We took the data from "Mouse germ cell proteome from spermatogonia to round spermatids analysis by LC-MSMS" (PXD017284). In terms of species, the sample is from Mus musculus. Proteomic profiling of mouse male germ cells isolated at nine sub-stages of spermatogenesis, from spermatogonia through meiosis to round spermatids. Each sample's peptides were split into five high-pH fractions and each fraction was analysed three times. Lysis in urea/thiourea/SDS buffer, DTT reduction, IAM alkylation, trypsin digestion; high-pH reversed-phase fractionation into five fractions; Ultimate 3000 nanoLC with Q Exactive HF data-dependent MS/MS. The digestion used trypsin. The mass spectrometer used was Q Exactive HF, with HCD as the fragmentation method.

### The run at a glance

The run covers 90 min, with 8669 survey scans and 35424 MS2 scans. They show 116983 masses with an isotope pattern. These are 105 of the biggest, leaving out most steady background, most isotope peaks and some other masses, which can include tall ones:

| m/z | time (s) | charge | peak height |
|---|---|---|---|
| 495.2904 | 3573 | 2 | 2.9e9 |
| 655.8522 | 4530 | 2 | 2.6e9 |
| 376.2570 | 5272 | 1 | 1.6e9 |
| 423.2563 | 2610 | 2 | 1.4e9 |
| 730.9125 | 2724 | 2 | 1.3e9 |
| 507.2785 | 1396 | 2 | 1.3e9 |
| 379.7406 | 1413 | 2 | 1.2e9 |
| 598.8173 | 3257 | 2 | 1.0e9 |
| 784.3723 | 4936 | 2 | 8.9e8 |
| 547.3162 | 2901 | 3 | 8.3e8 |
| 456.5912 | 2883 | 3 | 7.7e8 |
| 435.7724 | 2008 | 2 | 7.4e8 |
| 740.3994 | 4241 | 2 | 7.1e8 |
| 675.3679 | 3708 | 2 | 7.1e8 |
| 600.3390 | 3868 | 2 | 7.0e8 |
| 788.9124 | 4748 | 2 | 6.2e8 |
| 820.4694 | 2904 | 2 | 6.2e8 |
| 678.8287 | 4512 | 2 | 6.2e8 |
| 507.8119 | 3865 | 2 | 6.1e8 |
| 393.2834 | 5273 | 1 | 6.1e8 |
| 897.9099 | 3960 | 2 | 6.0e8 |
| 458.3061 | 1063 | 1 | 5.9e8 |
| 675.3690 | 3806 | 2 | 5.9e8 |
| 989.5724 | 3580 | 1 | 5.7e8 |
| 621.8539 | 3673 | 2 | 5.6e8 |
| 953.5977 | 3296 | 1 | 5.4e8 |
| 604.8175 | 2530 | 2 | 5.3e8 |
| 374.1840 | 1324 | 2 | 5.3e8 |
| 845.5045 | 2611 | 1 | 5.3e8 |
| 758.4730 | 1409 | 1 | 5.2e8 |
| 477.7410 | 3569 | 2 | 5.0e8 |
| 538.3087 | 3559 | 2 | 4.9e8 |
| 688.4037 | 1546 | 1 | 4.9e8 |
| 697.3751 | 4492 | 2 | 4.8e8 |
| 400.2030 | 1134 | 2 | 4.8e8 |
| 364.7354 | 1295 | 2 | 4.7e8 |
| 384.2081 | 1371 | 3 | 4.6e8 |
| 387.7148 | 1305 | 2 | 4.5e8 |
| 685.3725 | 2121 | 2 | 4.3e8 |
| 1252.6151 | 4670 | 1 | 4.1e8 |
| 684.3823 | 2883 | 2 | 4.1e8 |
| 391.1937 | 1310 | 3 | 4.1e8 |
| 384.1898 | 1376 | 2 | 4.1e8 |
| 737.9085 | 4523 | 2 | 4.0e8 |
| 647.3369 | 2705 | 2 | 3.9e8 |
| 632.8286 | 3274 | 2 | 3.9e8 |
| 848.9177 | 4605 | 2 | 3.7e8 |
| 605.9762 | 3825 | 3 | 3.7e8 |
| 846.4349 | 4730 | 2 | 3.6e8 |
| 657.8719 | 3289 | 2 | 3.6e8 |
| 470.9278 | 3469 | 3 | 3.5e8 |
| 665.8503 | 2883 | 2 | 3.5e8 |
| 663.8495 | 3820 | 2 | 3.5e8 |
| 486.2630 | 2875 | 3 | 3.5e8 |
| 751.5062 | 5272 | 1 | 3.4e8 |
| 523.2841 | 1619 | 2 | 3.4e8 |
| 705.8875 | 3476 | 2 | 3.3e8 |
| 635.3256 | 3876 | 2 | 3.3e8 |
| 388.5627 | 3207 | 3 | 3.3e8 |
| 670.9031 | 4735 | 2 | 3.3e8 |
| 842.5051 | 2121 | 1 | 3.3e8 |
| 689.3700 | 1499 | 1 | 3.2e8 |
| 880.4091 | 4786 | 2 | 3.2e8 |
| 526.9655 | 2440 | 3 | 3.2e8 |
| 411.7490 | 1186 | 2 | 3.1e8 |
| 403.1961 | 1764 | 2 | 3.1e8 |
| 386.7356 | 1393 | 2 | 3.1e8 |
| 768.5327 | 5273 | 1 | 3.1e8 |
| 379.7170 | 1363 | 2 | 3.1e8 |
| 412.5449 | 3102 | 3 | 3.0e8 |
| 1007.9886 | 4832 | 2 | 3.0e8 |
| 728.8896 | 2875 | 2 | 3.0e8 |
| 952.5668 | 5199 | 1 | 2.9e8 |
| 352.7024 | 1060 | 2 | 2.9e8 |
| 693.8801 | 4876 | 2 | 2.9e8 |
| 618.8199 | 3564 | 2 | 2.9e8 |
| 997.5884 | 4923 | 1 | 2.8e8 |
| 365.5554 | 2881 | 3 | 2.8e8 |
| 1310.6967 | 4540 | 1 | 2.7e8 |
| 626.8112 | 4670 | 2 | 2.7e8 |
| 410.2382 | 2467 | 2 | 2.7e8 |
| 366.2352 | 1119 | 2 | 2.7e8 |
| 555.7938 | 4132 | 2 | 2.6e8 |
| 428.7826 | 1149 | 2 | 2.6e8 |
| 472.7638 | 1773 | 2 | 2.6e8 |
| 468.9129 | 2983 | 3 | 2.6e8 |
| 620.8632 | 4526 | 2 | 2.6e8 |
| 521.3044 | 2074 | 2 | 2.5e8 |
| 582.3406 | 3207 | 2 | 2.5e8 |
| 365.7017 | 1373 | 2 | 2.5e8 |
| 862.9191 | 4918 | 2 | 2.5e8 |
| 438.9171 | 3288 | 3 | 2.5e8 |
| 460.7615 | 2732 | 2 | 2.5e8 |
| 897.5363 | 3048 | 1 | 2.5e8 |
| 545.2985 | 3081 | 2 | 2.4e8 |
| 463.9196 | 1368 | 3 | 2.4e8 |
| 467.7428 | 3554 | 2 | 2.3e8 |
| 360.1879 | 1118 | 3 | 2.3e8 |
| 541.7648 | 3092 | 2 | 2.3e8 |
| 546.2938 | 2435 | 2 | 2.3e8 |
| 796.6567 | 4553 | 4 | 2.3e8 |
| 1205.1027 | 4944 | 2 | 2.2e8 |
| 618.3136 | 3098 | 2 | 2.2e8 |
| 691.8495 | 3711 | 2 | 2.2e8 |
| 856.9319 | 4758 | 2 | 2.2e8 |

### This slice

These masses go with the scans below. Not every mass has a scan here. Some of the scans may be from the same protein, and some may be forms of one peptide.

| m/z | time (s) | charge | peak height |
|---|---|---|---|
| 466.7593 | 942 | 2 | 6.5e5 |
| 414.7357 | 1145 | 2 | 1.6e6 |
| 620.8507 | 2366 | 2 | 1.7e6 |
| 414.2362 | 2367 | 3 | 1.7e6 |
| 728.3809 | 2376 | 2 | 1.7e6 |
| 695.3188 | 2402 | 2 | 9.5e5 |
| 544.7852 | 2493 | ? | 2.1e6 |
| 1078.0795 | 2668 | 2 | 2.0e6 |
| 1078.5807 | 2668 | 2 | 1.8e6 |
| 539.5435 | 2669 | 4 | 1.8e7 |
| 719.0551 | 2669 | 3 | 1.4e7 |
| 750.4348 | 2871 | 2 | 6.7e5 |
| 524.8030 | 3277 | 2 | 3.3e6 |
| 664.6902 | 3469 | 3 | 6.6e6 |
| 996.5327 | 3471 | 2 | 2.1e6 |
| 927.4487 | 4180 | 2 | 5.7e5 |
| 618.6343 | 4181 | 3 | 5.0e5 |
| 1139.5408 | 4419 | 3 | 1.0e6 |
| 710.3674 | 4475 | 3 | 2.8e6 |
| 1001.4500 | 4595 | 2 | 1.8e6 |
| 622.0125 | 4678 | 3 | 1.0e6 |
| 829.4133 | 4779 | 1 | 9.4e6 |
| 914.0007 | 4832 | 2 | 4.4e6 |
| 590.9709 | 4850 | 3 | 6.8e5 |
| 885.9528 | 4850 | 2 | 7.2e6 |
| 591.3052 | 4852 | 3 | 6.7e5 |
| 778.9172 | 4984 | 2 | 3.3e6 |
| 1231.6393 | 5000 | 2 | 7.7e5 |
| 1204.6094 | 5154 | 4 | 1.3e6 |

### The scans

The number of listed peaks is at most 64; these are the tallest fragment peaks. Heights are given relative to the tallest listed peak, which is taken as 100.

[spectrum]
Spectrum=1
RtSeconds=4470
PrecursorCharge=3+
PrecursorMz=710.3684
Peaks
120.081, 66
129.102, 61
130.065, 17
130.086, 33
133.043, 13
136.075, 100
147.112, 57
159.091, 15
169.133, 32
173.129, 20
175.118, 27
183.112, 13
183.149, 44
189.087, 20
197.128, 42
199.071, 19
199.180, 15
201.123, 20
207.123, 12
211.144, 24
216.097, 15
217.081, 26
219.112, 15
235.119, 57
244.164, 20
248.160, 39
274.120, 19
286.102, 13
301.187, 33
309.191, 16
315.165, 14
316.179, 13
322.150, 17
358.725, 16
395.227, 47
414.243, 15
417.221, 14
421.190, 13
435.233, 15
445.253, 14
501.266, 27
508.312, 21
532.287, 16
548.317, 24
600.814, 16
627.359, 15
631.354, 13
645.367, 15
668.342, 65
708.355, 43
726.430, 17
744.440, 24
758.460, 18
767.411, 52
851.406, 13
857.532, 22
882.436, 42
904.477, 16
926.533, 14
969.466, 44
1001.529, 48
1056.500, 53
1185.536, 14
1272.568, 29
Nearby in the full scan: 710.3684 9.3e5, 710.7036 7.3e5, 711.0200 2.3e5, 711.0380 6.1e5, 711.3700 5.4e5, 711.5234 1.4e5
Marked peaks:
m/z 147.11: y(1)
m/z 248.16: y(2)
m/z 395.23: y(3)
m/z 508.31: y(4)
m/z 668.34: y(5)
m/z 767.41: y(6)
m/z 882.44: y(7)
m/z 969.47: y(8)
m/z 1056.50: y(9)
m/z 1185.54: y(10)
m/z 1272.57: y(11)
m/z 197.13: b(2)
m/z 631.35: b(6)
m/z 316.18: b(6)++
m/z 744.44: b(7)
m/z 857.53: b(8)
m/z 129.10: y(1)-H2O
m/z 130.09: y(1)-NH3
m/z 726.43: b(7)-H2O
m/z 926.53: b(9)-H2O
m/z 169.13: a(2)
m/z 173.13: internal SI-CO
m/z 183.11: internal SI-H2O
m/z 183.15: internal PL-CO
m/z 189.09: internal SE-CO
m/z 199.07: internal SE-H2O
m/z 201.12: internal SI
m/z 207.12: internal PH-CO
m/z 211.14: internal PL
m/z 217.08: internal SE
m/z 235.12: internal PH
m/z 274.12: internal C(cam)L
m/z 322.15: internal PHS
m/z 421.19: internal C(cam)LF
m/z 435.23: internal LPHS
m/z 445.25: internal PLPH
m/z 532.29: internal PLPHS
m/z 548.32: internal PHSIL
m/z 645.37: internal PLPHSI
m/z 120.08: Imm-F
m/z 133.04: Imm-C(cam)
Best candidate: VPLPHSILSESSDVC(cam)LFTK
Reliability: 99%
Not ruled out: none
Protein: Ribosomal L1 domain-containing protein 1 (Rsl1d1, Q8BVY0)

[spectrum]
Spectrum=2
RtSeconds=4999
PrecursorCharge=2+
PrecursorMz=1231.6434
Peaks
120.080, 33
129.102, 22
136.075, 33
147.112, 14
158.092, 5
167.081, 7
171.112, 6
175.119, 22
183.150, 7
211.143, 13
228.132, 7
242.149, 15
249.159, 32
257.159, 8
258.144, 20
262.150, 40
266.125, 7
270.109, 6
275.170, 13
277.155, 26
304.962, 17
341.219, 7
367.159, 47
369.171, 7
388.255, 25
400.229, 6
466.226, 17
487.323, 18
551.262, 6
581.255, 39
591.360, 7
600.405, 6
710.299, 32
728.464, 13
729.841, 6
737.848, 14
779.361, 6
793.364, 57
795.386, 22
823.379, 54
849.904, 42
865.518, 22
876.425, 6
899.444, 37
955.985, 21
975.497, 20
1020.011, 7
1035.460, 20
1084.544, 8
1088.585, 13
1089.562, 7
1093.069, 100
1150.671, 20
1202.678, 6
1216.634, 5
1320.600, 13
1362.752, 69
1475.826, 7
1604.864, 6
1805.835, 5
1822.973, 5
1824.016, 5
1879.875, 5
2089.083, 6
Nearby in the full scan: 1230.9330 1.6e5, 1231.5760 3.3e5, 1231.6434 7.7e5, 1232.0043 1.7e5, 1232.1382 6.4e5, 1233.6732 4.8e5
Marked peaks:
m/z 147.11: y(1)
m/z 275.17: y(2)
m/z 388.26: y(3)
m/z 487.32: y(4)
m/z 600.41: y(5)
m/z 728.46: y(6)
m/z 865.52: y(7)
m/z 1150.67: y(9)
m/z 1362.75: y(11)
m/z 1475.83: y(12)
m/z 1604.86: y(13)
m/z 1093.07: y(19)++
m/z 277.16: b(2)
m/z 129.10: y(1)-H2O
m/z 257.16: y(2)-H2O
m/z 258.14: y(2)-NH3
m/z 1084.54: y(19)-NH3++
m/z 249.16: a(2)
m/z 270.11: internal PGD
m/z 341.22: internal QLV
m/z 367.16: internal PPGD
m/z 466.23: internal PPGDV
m/z 581.26: internal PPGDVD
m/z 136.08: Imm-Y
Best candidate: LYPPGDVDEIPDWVHQLVIQK via the M+1 peak
Reliability: 99%
Not ruled out: none
Protein: RNA demethylase ALKBH5 (Alkbh5, Q3TSG4)

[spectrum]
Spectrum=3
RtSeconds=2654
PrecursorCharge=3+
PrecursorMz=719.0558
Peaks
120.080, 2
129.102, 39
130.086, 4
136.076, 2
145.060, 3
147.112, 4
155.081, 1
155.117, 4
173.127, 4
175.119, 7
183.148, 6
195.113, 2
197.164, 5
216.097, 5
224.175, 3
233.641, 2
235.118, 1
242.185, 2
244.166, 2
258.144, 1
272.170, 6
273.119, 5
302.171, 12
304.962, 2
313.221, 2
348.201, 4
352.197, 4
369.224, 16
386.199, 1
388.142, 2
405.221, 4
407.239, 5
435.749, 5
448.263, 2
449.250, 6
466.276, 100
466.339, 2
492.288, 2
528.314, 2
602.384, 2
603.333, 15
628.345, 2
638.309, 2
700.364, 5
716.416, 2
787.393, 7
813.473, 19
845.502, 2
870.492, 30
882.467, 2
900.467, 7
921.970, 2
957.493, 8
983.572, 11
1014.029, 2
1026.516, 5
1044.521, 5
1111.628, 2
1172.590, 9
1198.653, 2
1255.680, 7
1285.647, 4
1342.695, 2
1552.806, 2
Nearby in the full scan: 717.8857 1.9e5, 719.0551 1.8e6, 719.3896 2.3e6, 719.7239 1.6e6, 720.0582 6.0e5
Marked peaks:
m/z 175.12: y(1)
m/z 272.17: y(2)
m/z 369.22: y(3)
m/z 466.28: y(4)
m/z 233.64: y(4)++
m/z 603.33: y(5)
m/z 302.17: y(5)++
m/z 716.42: y(6)
m/z 813.47: y(7)
m/z 407.24: y(7)++
m/z 870.49: y(8)
m/z 435.75: y(8)++
m/z 983.57: y(9)
m/z 492.29: y(9)++
m/z 1111.63: y(10)
m/z 1198.65: y(11)
m/z 1255.68: y(12)
m/z 628.35: y(12)++
m/z 921.97: y(18)++
m/z 1014.03: y(20)++
m/z 242.19: b(2)
m/z 313.22: b(3)
m/z 528.31: b(5)
m/z 700.36: b(7)
m/z 787.39: b(8)
m/z 900.47: b(9)
m/z 957.49: b(10)
m/z 1044.52: b(11)
m/z 1172.59: b(12)
m/z 1285.65: b(13)
m/z 1342.70: b(14)
m/z 1552.81: b(16)
m/z 352.20: y(3)-NH3
m/z 448.26: y(4)-H2O
m/z 449.25: y(4)-NH3
m/z 224.18: b(2)-H2O
m/z 882.47: b(9)-H2O
m/z 1026.52: b(11)-H2O
m/z 145.06: internal GS
m/z 155.08: internal GP
m/z 195.11: internal PP
m/z 216.10: internal SQ
m/z 235.12: internal HP
m/z 258.14: internal SIG
m/z 273.12: internal SQG
m/z 348.20: internal PIH
m/z 386.20: internal IGSQ
m/z 388.14: internal SQGD
m/z 405.22: internal GPIH
Best candidate: KLASQGDSIGSQLGPIHPPPR
Reliability: 99%
Not ruled out: none
Protein: Far upstream element-binding protein 2 (Khsrp, Q3U0V1)

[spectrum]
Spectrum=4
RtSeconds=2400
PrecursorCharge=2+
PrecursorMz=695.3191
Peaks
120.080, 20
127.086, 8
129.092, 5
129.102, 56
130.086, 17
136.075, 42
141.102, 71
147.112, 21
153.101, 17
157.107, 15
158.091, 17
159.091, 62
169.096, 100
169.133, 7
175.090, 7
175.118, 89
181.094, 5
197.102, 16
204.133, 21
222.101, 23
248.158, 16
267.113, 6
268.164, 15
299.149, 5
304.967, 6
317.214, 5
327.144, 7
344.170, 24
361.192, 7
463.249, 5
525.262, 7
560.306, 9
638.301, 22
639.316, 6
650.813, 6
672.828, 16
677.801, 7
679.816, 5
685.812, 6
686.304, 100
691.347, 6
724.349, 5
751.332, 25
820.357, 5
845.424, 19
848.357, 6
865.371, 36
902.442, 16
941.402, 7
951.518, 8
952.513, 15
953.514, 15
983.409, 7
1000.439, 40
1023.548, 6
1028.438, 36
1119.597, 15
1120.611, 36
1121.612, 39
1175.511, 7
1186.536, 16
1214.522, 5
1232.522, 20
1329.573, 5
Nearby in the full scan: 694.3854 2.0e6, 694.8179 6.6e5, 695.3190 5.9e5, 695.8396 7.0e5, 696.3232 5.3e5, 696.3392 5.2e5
Marked peaks:
m/z 175.12: y(1)
m/z 361.19: y(2)
m/z 638.30: y(4)
m/z 941.40: y(7)
m/z 1175.51: y(9)
m/z 1232.52: y(10)
m/z 751.33: b(7)
m/z 865.37: b(8)
m/z 1028.44: b(9)
m/z 1214.52: b(10)
m/z 157.11: y(1)-H2O
m/z 158.09: y(1)-NH3
m/z 344.17: y(2)-NH3
m/z 197.10: b(2)-NH3
m/z 848.36: b(8)-NH3
m/z 1000.44: a(9)
m/z 685.81: precursor-H2O++
m/z 686.30: precursor-NH3++
m/z 120.08: Imm-F
m/z 136.08: Imm-Y
m/z 159.09: Imm-W
Best candidate: RGSFSSENYWR via the M+1 peak
Reliability: 99%
Not ruled out: none
Protein: RNA demethylase ALKBH5 (Alkbh5, Q3TSG4)

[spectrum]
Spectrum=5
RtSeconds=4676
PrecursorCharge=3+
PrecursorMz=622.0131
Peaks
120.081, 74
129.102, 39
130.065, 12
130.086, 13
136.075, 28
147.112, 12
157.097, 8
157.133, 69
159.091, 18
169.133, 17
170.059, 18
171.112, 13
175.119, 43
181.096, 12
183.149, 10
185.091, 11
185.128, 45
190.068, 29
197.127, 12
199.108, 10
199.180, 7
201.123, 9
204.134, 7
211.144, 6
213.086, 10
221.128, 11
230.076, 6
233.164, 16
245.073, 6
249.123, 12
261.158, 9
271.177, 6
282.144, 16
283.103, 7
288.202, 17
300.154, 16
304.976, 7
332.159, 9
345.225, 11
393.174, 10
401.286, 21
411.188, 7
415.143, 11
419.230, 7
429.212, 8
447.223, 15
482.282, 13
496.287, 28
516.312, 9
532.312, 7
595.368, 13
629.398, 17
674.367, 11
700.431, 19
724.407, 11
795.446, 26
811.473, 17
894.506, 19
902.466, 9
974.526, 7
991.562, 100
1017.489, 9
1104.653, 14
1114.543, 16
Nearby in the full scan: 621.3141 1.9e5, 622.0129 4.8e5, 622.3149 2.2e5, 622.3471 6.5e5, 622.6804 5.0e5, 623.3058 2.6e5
Marked peaks:
m/z 175.12: y(1)
m/z 288.20: y(2)
m/z 345.23: y(3)
m/z 482.28: y(4)
m/z 595.37: y(5)
m/z 724.41: y(6)
m/z 795.45: y(7)
m/z 894.51: y(8)
m/z 991.56: y(9)
m/z 496.29: y(9)++
m/z 1104.65: y(10)
m/z 185.13: b(2)
m/z 271.18: y(2)-NH3
m/z 157.13: a(2)
m/z 169.13: internal PV-CO
m/z 171.11: internal VA
m/z 181.10: internal PT-H2O
m/z 183.15: internal LP-CO
m/z 197.13: internal PV
m/z 199.11: internal PT
m/z 211.14: internal LP
m/z 221.13: internal TF-CO
m/z 233.16: internal FL-CO
m/z 249.12: internal TF
m/z 261.16: internal FL
m/z 282.14: internal PTT-H2O
m/z 300.15: internal PTT
m/z 447.22: internal PTTF
m/z 120.08: Imm-F
Best candidate: ALEPTTFLPVAELHGLR
Reliability: 99%
Not ruled out: none
Protein: Genetic suppressor element 1 (Gse1, Q3U3C9)

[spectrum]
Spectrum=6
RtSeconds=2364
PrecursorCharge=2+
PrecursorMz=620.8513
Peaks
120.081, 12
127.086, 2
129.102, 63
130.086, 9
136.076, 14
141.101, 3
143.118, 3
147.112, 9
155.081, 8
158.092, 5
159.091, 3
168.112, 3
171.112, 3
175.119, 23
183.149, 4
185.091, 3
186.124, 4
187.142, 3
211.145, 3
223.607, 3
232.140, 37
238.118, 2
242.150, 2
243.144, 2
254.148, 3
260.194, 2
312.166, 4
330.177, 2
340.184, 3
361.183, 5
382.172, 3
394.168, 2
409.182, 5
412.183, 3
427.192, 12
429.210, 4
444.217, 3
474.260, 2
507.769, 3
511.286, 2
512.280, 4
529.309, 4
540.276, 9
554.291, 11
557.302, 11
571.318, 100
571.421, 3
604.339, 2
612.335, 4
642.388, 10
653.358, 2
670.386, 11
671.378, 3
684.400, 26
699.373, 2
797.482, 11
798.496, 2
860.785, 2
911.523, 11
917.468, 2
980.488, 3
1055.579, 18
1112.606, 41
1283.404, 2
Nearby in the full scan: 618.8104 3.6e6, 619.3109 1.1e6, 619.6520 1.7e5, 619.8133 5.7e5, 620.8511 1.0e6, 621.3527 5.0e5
Marked peaks:
m/z 175.12: y(1)
m/z 232.14: y(2)
m/z 361.18: y(3)
m/z 474.26: y(4)
m/z 571.32: y(5)
m/z 684.40: y(6)
m/z 797.48: y(7)
m/z 911.52: y(8)
m/z 1055.58: y(10)
m/z 1112.61: y(11)
m/z 186.12: b(2)
m/z 243.14: b(3)
m/z 330.18: b(4)
m/z 444.22: b(5)
m/z 557.30: b(6)
m/z 670.39: b(7)
m/z 158.09: y(1)-NH3
m/z 554.29: y(5)-NH3
m/z 168.11: b(2)-H2O
m/z 312.17: b(4)-H2O
m/z 427.19: b(5)-NH3
m/z 540.28: b(6)-NH3
m/z 653.36: b(7)-NH3
m/z 529.31: a(6)
m/z 642.39: a(7)
m/z 612.34: precursor-NH3++
m/z 183.15: internal IP-CO
m/z 211.15: internal IP
m/z 340.18: internal PLE
Best candidate: KGGSNLIPLEGR
Reliability: 99%
Not ruled out: none
Protein: Exocyst complex component 7 (Exoc7, O35250)

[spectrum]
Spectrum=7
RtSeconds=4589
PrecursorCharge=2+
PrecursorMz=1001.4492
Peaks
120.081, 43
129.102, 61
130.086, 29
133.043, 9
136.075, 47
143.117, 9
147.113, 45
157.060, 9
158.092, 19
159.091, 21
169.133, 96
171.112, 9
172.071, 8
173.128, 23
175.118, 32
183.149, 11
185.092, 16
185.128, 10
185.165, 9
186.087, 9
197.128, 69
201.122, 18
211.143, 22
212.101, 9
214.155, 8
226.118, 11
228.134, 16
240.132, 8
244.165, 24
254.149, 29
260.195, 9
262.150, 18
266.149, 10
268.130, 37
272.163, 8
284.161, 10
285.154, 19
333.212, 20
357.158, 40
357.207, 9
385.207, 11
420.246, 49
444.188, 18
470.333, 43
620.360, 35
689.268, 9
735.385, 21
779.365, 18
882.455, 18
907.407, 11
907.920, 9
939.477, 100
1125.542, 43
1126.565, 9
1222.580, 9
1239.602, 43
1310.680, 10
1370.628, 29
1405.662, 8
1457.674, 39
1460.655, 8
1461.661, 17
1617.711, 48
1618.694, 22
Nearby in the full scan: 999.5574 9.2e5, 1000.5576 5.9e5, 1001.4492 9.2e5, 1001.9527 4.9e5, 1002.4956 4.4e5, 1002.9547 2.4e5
Marked peaks:
m/z 147.11: y(1)
m/z 333.21: y(3)
m/z 420.25: y(4)
m/z 620.36: y(6)
m/z 735.39: y(7)
m/z 882.46: y(8)
m/z 939.48: y(9)
m/z 1125.54: y(10)
m/z 1239.60: y(11)
m/z 1370.63: y(12)
m/z 1457.67: y(13)
m/z 1617.71: y(14)
m/z 907.41: y(16)++
m/z 385.21: b(4)
m/z 129.10: y(1)-H2O
m/z 130.09: y(1)-NH3
m/z 1222.58: y(11)-NH3
m/z 268.13: b(3)-H2O
m/z 169.13: internal PV-CO
m/z 173.13: internal SI-CO
m/z 185.09: internal SP
m/z 197.13: internal PV
m/z 201.12: internal SI
m/z 266.15: internal SPV-H2O
m/z 284.16: internal SPV
m/z 357.16: internal PVC(cam)
m/z 444.19: internal SPVC(cam)
m/z 120.08: Imm-F
m/z 133.04: Imm-C(cam)
m/z 159.09: Imm-W
Best candidate: TSPVC(cam)SMNWGFDSISSVK
Reliability: 99%
Not ruled out: none
Protein: DDB1- and CUL4-associated factor 13 (Dcaf13, Q6PAC3)

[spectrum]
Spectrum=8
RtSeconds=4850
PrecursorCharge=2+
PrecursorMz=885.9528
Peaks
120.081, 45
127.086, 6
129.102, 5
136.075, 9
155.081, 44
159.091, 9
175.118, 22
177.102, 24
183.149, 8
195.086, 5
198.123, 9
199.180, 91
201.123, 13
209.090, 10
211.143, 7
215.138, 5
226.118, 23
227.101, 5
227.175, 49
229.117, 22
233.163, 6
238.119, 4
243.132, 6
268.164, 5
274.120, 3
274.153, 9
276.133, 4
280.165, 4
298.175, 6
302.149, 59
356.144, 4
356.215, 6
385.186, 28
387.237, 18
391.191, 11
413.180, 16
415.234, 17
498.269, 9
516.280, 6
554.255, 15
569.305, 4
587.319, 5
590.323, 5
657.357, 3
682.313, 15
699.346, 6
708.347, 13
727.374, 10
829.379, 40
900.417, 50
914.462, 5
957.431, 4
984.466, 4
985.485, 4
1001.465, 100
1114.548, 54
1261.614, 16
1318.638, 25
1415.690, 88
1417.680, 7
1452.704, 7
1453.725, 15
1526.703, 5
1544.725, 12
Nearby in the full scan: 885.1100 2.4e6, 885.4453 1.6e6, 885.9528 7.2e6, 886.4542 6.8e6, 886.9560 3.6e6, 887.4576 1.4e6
Marked peaks:
m/z 175.12: y(1)
m/z 391.19: y(3)
m/z 554.26: y(4)
m/z 682.31: y(5)
m/z 829.38: y(6)
m/z 900.42: y(7)
m/z 1001.47: y(8)
m/z 1114.55: y(9)
m/z 1261.61: y(10)
m/z 1318.64: y(11)
m/z 1415.69: y(12)
m/z 708.35: y(12)++
m/z 1544.73: y(13)
m/z 227.18: b(2)
m/z 356.22: b(3)
m/z 657.36: b(6)
m/z 699.35: y(12)-H2O++
m/z 199.18: a(2)
m/z 127.09: internal PG-CO
m/z 155.08: internal PG
m/z 209.09: internal EP-H2O
m/z 215.14: internal LT
m/z 227.10: internal EP
m/z 243.13: internal IE
m/z 276.13: internal FQ
m/z 302.15: internal PGF
m/z 415.23: internal PGFL
m/z 516.28: internal PGFLT
m/z 587.32: internal PGFLTA
m/z 120.08: Imm-F
m/z 136.08: Imm-Y
Best candidate: LIEPGFLTAFQYSER
Reliability: 99%
Not ruled out: none
Protein: Meiotic recombination protein DMC1/LIM15 homolog (Dmc1, Q61880)

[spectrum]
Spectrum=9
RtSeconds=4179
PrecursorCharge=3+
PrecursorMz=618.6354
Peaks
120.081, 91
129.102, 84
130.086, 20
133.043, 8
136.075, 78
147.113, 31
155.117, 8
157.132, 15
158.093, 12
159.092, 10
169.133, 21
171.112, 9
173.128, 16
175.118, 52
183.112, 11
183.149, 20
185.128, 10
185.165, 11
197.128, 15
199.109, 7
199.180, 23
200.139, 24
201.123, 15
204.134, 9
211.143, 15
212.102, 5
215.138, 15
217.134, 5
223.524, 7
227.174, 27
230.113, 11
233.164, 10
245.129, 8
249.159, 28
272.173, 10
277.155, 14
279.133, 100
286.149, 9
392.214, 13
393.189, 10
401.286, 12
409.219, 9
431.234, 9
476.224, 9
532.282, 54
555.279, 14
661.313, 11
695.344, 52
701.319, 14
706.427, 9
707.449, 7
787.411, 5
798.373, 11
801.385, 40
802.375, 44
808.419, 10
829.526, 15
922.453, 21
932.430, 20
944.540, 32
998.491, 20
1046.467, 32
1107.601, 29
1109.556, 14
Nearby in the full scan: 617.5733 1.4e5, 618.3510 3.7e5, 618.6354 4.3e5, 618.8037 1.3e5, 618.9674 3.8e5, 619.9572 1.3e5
Marked peaks:
m/z 175.12: y(1)
m/z 431.23: y(3)
m/z 532.28: y(4)
m/z 695.34: y(5)
m/z 476.22: b(4)
m/z 801.39: b(7)
m/z 932.43: b(8)
m/z 1046.47: b(9)
m/z 158.09: y(1)-NH3
m/z 286.15: y(2)-NH3
m/z 120.08: Imm-F
m/z 136.08: Imm-Y
Best candidate: N(deam)GFRPLDMNLYTQQR
Reliability: 98%
Not ruled out: none
Protein: La-related protein 4B (Larp4b, Q6A0A2)

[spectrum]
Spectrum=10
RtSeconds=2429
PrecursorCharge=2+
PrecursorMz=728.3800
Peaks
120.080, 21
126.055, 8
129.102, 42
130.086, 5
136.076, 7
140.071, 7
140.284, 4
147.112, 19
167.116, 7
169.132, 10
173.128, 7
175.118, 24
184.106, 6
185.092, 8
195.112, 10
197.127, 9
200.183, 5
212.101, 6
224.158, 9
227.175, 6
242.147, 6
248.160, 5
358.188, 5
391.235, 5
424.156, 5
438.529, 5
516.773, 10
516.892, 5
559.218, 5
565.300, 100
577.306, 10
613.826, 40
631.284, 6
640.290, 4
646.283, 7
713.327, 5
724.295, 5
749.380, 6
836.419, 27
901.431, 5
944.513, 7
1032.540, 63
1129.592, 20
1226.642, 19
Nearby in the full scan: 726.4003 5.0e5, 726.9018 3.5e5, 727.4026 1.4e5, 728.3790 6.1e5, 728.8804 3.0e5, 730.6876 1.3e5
Marked peaks:
m/z 175.12: y(1)
m/z 577.31: y(5)
m/z 836.42: y(8)
m/z 1032.54: y(10)
m/z 516.77: y(10)++
m/z 1129.59: y(11)
m/z 565.30: y(11)++
m/z 1226.64: y(12)
m/z 613.83: y(12)++
m/z 212.10: b(2)-H2O
m/z 167.12: internal PP-CO
m/z 169.13: internal PV-CO
m/z 195.11: internal PP
m/z 197.13: internal PV
m/z 120.08: Imm-F
Best candidate: QTPPPVSATPGTFR
Reliability: 99%
Not ruled out: none
Protein: Homeobox-containing protein 1 (Hmbox1, Q8BJA3)

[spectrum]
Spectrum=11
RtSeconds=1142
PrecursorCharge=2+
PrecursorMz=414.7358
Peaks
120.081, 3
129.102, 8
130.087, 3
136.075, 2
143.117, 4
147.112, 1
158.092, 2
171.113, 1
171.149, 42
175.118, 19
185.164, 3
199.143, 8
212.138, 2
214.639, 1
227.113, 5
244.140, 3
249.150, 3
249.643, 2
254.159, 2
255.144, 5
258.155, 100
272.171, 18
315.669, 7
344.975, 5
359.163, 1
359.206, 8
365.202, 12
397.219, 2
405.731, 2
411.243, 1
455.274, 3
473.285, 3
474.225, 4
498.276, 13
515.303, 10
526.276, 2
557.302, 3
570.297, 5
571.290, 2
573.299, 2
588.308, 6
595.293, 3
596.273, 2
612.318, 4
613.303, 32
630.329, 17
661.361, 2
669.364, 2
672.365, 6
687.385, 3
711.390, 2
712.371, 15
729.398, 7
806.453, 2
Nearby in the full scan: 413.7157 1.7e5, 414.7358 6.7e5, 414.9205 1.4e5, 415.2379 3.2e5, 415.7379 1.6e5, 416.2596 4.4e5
Marked peaks: none made
Best candidate: unknown

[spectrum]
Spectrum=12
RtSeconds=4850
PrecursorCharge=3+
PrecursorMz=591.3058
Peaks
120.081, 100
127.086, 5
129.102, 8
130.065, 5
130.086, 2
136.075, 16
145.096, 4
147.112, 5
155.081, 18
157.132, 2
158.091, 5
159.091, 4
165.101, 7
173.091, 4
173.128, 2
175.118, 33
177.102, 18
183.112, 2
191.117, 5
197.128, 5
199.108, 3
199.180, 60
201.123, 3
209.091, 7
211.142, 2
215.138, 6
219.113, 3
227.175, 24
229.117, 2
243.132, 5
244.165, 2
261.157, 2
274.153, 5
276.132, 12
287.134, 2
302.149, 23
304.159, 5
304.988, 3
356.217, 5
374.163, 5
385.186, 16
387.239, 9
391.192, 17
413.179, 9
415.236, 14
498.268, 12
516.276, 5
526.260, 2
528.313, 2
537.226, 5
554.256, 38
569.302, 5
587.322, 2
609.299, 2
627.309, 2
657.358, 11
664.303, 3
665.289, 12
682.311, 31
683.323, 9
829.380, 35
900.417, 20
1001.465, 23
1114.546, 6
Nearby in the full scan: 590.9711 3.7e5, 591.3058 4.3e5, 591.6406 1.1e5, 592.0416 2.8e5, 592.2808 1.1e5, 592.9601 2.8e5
Marked peaks:
m/z 175.12: y(1)
m/z 304.16: y(2)
m/z 391.19: y(3)
m/z 554.26: y(4)
m/z 682.31: y(5)
m/z 829.38: y(6)
m/z 900.42: y(7)
m/z 1001.47: y(8)
m/z 1114.55: y(9)
m/z 227.18: b(2)
m/z 356.22: b(3)
m/z 657.36: b(6)
m/z 158.09: y(1)-NH3
m/z 287.13: y(2)-NH3
m/z 374.16: y(3)-NH3
m/z 537.23: y(4)-NH3
m/z 664.30: y(5)-H2O
m/z 665.29: y(5)-NH3
m/z 199.18: a(2)
m/z 127.09: internal PG-CO
m/z 145.10: internal TA-CO
m/z 155.08: internal PG
m/z 173.09: internal TA
m/z 191.12: internal AF-CO
m/z 197.13: internal LT-H2O
m/z 215.14: internal LT
m/z 219.11: internal AF
m/z 243.13: internal IE
m/z 261.16: internal FL
m/z 276.13: internal FQ
m/z 302.15: internal PGF
m/z 516.28: internal PGFLT
m/z 120.08: Imm-F
m/z 136.08: Imm-Y
Best candidate: LIEPGFLTAFQYSER via the M+1 peak
Reliability: 99%
Not ruled out: none
Protein: Meiotic recombination protein DMC1/LIM15 homolog (Dmc1, Q61880)

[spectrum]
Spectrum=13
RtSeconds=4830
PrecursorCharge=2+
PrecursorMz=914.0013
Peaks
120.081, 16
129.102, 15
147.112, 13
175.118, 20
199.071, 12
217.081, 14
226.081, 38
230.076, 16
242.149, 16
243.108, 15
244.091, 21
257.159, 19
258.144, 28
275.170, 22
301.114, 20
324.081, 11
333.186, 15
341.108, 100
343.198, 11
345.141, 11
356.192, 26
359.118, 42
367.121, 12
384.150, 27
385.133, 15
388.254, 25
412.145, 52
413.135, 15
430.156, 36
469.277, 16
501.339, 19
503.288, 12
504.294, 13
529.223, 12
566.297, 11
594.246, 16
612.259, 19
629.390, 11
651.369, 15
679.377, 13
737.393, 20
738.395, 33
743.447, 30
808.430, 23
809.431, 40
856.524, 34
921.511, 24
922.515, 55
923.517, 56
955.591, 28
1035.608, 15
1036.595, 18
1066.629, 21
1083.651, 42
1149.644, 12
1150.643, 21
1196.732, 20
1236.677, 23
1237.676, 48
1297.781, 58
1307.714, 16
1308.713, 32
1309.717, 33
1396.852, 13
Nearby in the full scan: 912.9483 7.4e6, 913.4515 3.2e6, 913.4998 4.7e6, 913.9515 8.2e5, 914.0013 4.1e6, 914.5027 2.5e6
Marked peaks:
m/z 147.11: y(1)
m/z 275.17: y(2)
m/z 388.25: y(3)
m/z 501.34: y(4)
m/z 629.39: y(5)
m/z 743.45: y(6)
m/z 856.52: y(7)
m/z 955.59: y(8)
m/z 1083.65: y(9)
m/z 1196.73: y(10)
m/z 1297.78: y(11)
m/z 1396.85: y(12)
m/z 244.09: b(2)
m/z 359.12: b(3)
m/z 430.16: b(4)
m/z 529.22: b(5)
m/z 129.10: y(1)-H2O
m/z 257.16: y(2)-H2O
m/z 258.14: y(2)-NH3
m/z 1066.63: y(9)-NH3
m/z 226.08: b(2)-H2O
m/z 341.11: b(3)-H2O
m/z 412.15: b(4)-H2O
m/z 612.26: b(6)-H2O
m/z 230.08: internal ND
m/z 242.15: internal IQ
m/z 243.11: internal NQ
m/z 301.11: internal NDA
m/z 343.20: internal TIQ
m/z 356.19: internal LNQ
m/z 469.28: internal LNQL
Best candidate: ENDAVTIQVLNQLIQK via the M+1 peak
Reliability: 90%
Not ruled out: none
Protein: Vacuolar protein sorting-associated protein 35 (Vps35, Q9EQH3)

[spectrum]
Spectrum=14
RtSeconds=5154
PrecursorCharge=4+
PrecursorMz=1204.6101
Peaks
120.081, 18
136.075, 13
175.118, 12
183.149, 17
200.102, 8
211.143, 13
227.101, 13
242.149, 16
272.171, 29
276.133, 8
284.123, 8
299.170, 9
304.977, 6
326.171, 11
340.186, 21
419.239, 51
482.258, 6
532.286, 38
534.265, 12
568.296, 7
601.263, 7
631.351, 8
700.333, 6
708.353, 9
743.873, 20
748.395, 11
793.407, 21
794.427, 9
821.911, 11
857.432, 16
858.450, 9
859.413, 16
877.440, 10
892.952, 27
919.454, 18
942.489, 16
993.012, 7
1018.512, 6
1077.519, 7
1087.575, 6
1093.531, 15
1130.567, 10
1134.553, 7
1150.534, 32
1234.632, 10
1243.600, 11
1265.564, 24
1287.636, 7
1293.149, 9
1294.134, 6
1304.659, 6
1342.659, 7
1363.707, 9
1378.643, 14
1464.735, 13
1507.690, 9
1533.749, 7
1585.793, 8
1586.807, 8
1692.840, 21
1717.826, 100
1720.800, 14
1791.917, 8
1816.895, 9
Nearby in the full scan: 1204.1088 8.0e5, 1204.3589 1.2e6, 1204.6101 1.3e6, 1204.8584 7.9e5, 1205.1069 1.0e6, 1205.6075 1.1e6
Marked peaks: none made
Best candidate: no reliable match

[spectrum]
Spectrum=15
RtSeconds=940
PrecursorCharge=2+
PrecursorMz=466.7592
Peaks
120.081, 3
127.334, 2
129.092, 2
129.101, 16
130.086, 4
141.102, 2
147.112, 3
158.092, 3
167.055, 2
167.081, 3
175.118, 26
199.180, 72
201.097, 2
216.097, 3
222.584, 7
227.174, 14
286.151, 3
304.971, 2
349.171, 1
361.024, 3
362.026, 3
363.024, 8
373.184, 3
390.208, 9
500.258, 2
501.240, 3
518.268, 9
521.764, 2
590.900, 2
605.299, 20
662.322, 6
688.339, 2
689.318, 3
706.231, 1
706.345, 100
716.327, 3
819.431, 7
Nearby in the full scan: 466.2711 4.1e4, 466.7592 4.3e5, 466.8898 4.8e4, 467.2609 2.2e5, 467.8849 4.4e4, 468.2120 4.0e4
Marked peaks:
m/z 175.12: y(1)
m/z 390.21: y(3)
m/z 518.27: y(4)
m/z 605.30: y(5)
m/z 706.35: y(6)
m/z 819.43: y(7)
m/z 227.17: b(2)
m/z 158.09: y(1)-NH3
m/z 286.15: y(2)-NH3
m/z 373.18: y(3)-NH3
m/z 500.26: y(4)-H2O
m/z 501.24: y(4)-NH3
m/z 688.34: y(6)-H2O
m/z 689.32: y(6)-NH3
m/z 199.18: a(2)
m/z 216.10: internal SQ
Best candidate: LITSQSQR
Reliability: 99%
Not ruled out: none
Protein: snRNA-activating protein complex subunit 4 (Snapc4, Q8BP86)

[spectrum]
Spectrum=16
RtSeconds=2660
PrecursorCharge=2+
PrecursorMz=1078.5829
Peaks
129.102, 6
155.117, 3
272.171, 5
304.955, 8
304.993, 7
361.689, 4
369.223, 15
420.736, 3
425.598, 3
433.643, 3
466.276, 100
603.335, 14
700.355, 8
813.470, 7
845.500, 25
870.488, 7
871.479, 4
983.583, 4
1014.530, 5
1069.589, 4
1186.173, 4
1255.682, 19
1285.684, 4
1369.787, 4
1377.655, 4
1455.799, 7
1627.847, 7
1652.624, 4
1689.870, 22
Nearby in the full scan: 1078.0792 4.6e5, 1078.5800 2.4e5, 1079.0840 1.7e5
Marked peaks:
m/z 272.17: y(2)
m/z 369.22: y(3)
m/z 466.28: y(4)
m/z 603.34: y(5)
m/z 813.47: y(7)
m/z 870.49: y(8)
m/z 983.58: y(9)
m/z 1255.68: y(12)
m/z 1455.80: y(14)
m/z 1627.85: y(16)
m/z 700.36: b(7)
m/z 1285.68: b(13)
m/z 1689.87: b(17)
Best candidate: KLASQGDSIGSQLGPIHPPPR via the M+1 peak
Reliability: 99%
Not ruled out: none
Protein: Far upstream element-binding protein 2 (Khsrp, Q3U0V1)

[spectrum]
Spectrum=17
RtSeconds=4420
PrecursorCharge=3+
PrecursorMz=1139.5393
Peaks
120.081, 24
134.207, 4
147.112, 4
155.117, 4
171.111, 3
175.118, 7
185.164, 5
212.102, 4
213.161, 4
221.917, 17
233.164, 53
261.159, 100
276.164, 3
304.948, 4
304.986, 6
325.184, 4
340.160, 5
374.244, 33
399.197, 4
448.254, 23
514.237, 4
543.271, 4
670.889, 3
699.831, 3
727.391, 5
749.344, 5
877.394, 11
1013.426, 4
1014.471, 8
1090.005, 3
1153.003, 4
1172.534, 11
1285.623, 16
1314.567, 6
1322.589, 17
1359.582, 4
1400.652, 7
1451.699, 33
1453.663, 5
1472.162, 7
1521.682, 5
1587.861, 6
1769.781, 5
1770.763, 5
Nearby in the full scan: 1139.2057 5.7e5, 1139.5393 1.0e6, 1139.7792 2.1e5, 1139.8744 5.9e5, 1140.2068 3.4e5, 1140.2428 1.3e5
Marked peaks:
m/z 175.12: y(1)
m/z 276.16: y(2)
m/z 448.25: y(4)
m/z 749.34: y(6)
m/z 1014.47: y(8)
m/z 1172.53: y(10)
m/z 1285.62: y(11)
m/z 1400.65: y(12)
m/z 1769.78: y(15)
m/z 1153.00: y(20)++
m/z 1322.59: y(23)++
m/z 1472.16: y(27)++
m/z 1521.68: y(28)++
m/z 261.16: b(2)
m/z 374.24: b(3)
m/z 233.16: a(2)
m/z 171.11: internal LG
m/z 185.16: internal IV-CO
m/z 212.10: internal NP
m/z 213.16: internal IV
m/z 340.16: internal PNQ
m/z 120.08: Imm-F
Best candidate: IFIVGGANPNQSFSDVHTMDLGTHQWDTATR via the M+1 peak
Reliability: 90%
Not ruled out: none
Protein: Rab9 effector protein with kelch motifs (Rabepk, Q8VCH5)

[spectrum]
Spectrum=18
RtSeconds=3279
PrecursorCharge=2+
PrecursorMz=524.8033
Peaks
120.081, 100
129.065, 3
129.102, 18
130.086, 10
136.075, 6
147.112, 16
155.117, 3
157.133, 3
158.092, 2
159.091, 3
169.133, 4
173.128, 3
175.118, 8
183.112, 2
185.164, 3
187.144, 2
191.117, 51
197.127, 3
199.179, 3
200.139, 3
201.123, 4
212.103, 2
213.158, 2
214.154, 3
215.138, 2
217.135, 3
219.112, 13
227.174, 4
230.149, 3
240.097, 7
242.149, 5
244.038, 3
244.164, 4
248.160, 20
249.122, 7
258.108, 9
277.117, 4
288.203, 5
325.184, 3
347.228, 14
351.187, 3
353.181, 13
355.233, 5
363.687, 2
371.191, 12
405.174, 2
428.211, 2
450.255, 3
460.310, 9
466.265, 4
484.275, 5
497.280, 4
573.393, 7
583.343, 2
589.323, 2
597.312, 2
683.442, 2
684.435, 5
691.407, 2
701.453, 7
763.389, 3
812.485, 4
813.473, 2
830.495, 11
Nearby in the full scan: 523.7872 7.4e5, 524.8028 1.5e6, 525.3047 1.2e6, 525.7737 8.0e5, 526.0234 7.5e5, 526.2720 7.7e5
Marked peaks:
m/z 147.11: y(1)
m/z 248.16: y(2)
m/z 347.23: y(3)
m/z 460.31: y(4)
m/z 573.39: y(5)
m/z 701.45: y(6)
m/z 830.50: y(7)
m/z 219.11: b(2)
m/z 129.10: y(1)-H2O
m/z 130.09: y(1)-NH3
m/z 230.15: y(2)-H2O
m/z 683.44: y(6)-H2O
m/z 812.49: y(7)-H2O
m/z 813.47: y(7)-NH3
m/z 191.12: a(2)
m/z 173.13: internal VT-CO
m/z 183.11: internal VT-H2O
m/z 185.16: internal LV-CO
m/z 199.18: internal LL-CO
m/z 201.12: internal VT
m/z 213.16: internal LV
m/z 214.15: internal QL-CO
m/z 227.17: internal LL
m/z 240.10: internal EQ-H2O
m/z 242.15: internal QL
m/z 249.12: internal FE-CO
m/z 258.11: internal EQ
m/z 277.12: internal FE
m/z 353.18: internal EQL-H2O
m/z 355.23: internal QLL
m/z 371.19: internal EQL
m/z 405.17: internal FEQ
m/z 484.28: internal EQLL
m/z 120.08: Imm-F
Best candidate: AFEQLLVTK
Reliability: 99%
Not ruled out: none
Protein: snRNA-activating protein complex subunit 4 (Snapc4, Q8BP86)

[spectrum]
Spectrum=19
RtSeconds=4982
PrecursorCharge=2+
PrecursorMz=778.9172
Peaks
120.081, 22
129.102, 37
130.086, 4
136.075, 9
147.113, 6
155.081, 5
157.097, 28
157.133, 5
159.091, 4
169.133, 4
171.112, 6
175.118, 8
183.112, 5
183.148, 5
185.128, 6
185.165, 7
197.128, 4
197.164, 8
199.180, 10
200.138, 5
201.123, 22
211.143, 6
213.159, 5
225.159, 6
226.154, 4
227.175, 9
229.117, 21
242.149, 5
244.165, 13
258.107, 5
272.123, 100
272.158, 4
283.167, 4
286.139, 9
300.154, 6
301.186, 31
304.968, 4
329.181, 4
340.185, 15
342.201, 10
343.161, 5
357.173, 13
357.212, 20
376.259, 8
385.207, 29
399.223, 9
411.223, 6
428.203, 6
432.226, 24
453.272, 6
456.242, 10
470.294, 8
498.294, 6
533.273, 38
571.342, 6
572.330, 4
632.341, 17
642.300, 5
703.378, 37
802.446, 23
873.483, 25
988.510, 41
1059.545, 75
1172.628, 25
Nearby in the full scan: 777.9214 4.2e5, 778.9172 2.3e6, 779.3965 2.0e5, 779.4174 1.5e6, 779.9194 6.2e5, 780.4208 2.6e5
Marked peaks:
m/z 175.12: y(1)
m/z 802.45: y(7)
m/z 988.51: y(9)
m/z 229.12: b(2)
m/z 286.14: b(3)
m/z 399.22: b(4)
m/z 456.24: b(5)
m/z 201.12: a(2)
Best candidate: DLGLGLGELSAREAR
Reliability: 80%
Not ruled out: something unlisted, probability 20%
Protein: Protocadherin beta 15 (Pcdhb15, Q91Y04), if the peptide is right

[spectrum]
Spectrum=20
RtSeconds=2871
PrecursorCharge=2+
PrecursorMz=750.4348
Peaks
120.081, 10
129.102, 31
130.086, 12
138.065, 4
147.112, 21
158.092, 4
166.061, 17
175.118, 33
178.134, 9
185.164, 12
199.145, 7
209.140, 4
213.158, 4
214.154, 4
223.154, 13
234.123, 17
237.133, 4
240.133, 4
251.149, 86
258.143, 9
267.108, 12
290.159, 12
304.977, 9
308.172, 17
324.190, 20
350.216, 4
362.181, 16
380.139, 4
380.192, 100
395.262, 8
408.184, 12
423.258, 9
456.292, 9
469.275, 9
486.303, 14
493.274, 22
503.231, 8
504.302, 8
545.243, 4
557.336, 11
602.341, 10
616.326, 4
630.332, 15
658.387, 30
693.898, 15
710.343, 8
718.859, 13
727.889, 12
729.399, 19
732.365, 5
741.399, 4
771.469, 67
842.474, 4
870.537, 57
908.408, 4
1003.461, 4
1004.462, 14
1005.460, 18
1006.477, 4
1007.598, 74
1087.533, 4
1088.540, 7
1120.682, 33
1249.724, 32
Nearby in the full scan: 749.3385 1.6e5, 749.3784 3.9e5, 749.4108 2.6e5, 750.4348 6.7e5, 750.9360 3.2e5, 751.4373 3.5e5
Marked peaks:
m/z 175.12: y(1)
m/z 486.30: y(4)
m/z 557.34: y(5)
m/z 658.39: y(6)
m/z 771.47: y(7)
m/z 870.54: y(8)
m/z 1007.60: y(9)
m/z 504.30: y(9)++
m/z 1120.68: y(10)
m/z 1249.72: y(11)
m/z 693.90: y(12)++
m/z 251.15: b(2)
m/z 380.19: b(3)
m/z 493.27: b(4)
m/z 630.33: b(5)
m/z 729.40: b(6)
m/z 842.47: b(7)
m/z 158.09: y(1)-NH3
m/z 469.28: y(4)-NH3
m/z 362.18: b(3)-H2O
m/z 223.15: a(2)
m/z 602.34: a(5)
m/z 185.16: internal VL-CO
m/z 209.14: internal HV-CO
m/z 213.16: internal VL
m/z 237.13: internal HV
m/z 267.11: internal HE
m/z 350.22: internal LHV
Best candidate: LHELHVLTAPTLR
Reliability: 99%
Not ruled out: none
Protein: Carbohydrate deacetylase (Ydjc, Q14BV6)

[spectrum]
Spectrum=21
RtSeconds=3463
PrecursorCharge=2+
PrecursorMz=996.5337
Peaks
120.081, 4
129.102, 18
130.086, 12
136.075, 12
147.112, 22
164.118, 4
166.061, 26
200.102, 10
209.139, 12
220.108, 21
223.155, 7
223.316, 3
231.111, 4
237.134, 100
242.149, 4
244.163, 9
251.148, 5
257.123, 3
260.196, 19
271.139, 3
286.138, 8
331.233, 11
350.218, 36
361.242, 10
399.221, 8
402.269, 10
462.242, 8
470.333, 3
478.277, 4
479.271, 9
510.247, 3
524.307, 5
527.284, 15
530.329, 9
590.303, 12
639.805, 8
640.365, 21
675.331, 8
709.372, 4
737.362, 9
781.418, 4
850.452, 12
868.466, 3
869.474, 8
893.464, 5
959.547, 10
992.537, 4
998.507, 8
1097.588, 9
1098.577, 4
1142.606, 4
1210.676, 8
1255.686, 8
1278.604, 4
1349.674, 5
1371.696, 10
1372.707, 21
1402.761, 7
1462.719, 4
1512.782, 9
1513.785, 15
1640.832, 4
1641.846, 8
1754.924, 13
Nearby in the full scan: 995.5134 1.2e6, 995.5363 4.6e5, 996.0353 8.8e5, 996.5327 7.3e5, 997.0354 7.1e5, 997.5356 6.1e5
Marked peaks:
m/z 147.11: y(1)
m/z 260.20: y(2)
m/z 331.23: y(3)
m/z 402.27: y(4)
m/z 530.33: y(5)
m/z 1142.61: y(11)
m/z 1255.69: y(12)
m/z 1402.76: y(13)
m/z 462.24: b(5)
m/z 590.30: b(6)
m/z 737.36: b(7)
m/z 850.45: b(8)
m/z 1278.60: b(12)
m/z 639.81: b(12)++
m/z 1349.67: b(13)
m/z 675.33: b(13)++
m/z 1462.72: b(14)
m/z 129.10: y(1)-H2O
m/z 130.09: y(1)-NH3
m/z 1512.78: y(14)-H2O
m/z 1513.79: y(14)-NH3
m/z 709.37: a(7)
m/z 271.14: internal QAA
m/z 510.25: internal PHQF
m/z 120.08: Imm-F
Best candidate: AVGPHQFLGNQEAIQAAIK
Reliability: 99%
Not ruled out: none
Protein: Bisphosphoglycerate mutase (Bpgm, P15327)
Looks chimeric with: VHIQSSQIVESSGLYTLK (2+, m/z 995.04): b(2) 237.13, b(3) 350.22, y(3) 361.24, b(4) 478.28, y(4) 524.31

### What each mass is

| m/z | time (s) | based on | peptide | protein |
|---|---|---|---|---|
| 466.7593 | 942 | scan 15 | LITSQSQR | Snapc4 |
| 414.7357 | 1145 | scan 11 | unassigned | - |
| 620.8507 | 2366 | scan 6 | KGGSNLIPLEGR | Exoc7 |
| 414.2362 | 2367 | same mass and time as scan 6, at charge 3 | KGGSNLIPLEGR | Exoc7 |
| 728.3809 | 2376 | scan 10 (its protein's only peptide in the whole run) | QTPPPVSATPGTFR | Hmbox1 (rests on one peptide) |
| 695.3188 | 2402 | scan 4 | RGSFSSENYWR via the M+1 peak | Alkbh5 |
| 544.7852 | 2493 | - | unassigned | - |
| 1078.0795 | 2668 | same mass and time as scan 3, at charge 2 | KLASQGDSIGSQLGPIHPPPR | Khsrp |
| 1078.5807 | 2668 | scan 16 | KLASQGDSIGSQLGPIHPPPR via the M+1 peak | Khsrp |
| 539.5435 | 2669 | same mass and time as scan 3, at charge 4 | KLASQGDSIGSQLGPIHPPPR | Khsrp |
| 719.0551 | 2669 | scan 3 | KLASQGDSIGSQLGPIHPPPR | Khsrp |
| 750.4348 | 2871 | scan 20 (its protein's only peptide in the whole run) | LHELHVLTAPTLR | Ydjc (rests on one peptide) |
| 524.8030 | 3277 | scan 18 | AFEQLLVTK | Snapc4 |
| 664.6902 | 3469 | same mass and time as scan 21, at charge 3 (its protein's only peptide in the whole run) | AVGPHQFLGNQEAIQAAIK | Bpgm (rests on one peptide) |
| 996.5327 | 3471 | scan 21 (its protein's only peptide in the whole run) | AVGPHQFLGNQEAIQAAIK | Bpgm (rests on one peptide) |
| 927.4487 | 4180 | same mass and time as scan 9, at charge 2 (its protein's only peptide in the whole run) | N(deam)GFRPLDMNLYTQQR | Larp4b (rests on one peptide) |
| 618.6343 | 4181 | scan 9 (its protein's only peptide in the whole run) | N(deam)GFRPLDMNLYTQQR | Larp4b (rests on one peptide) |
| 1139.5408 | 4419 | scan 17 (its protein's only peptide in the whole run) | IFIVGGANPNQSFSDVHTMDLGTHQWDTATR via the M+1 peak | Rabepk (rests on one peptide) |
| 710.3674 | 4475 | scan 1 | VPLPHSILSESSDVC(cam)LFTK | Rsl1d1 |
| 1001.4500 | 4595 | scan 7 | TSPVC(cam)SMNWGFDSISSVK | Dcaf13 |
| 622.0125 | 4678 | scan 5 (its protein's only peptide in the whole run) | ALEPTTFLPVAELHGLR | Gse1 (rests on one peptide) |
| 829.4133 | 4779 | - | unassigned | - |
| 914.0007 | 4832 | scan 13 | ENDAVTIQVLNQLIQK via the M+1 peak | Vps35 |
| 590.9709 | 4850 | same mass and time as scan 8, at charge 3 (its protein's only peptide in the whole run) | LIEPGFLTAFQYSER | Dmc1 (rests on one peptide) |
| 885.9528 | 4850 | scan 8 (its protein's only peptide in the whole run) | LIEPGFLTAFQYSER | Dmc1 (rests on one peptide) |
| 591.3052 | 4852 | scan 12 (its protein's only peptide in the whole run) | LIEPGFLTAFQYSER via the M+1 peak | Dmc1 (rests on one peptide) |
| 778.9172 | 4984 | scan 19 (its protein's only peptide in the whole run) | DLGLGLGELSAREAR (uncertain) | Pcdhb15, if the peptide is right (rests on one peptide) |
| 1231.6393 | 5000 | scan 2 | LYPPGDVDEIPDWVHQLVIQK via the M+1 peak | Alkbh5 |
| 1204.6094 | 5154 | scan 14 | unassigned | - |

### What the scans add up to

- Scans 2 and 4: 2 peptides of RNA demethylase ALKBH5 (Alkbh5, Q3TSG4). These scans cover residues 156-176 and 360-370 of its 395 residues.
- Scans 15 and 18: 2 peptides of snRNA-activating protein complex subunit 4 (Snapc4, Q8BP86). These scans cover residues 175-183 and 579-586 of its 1333 residues.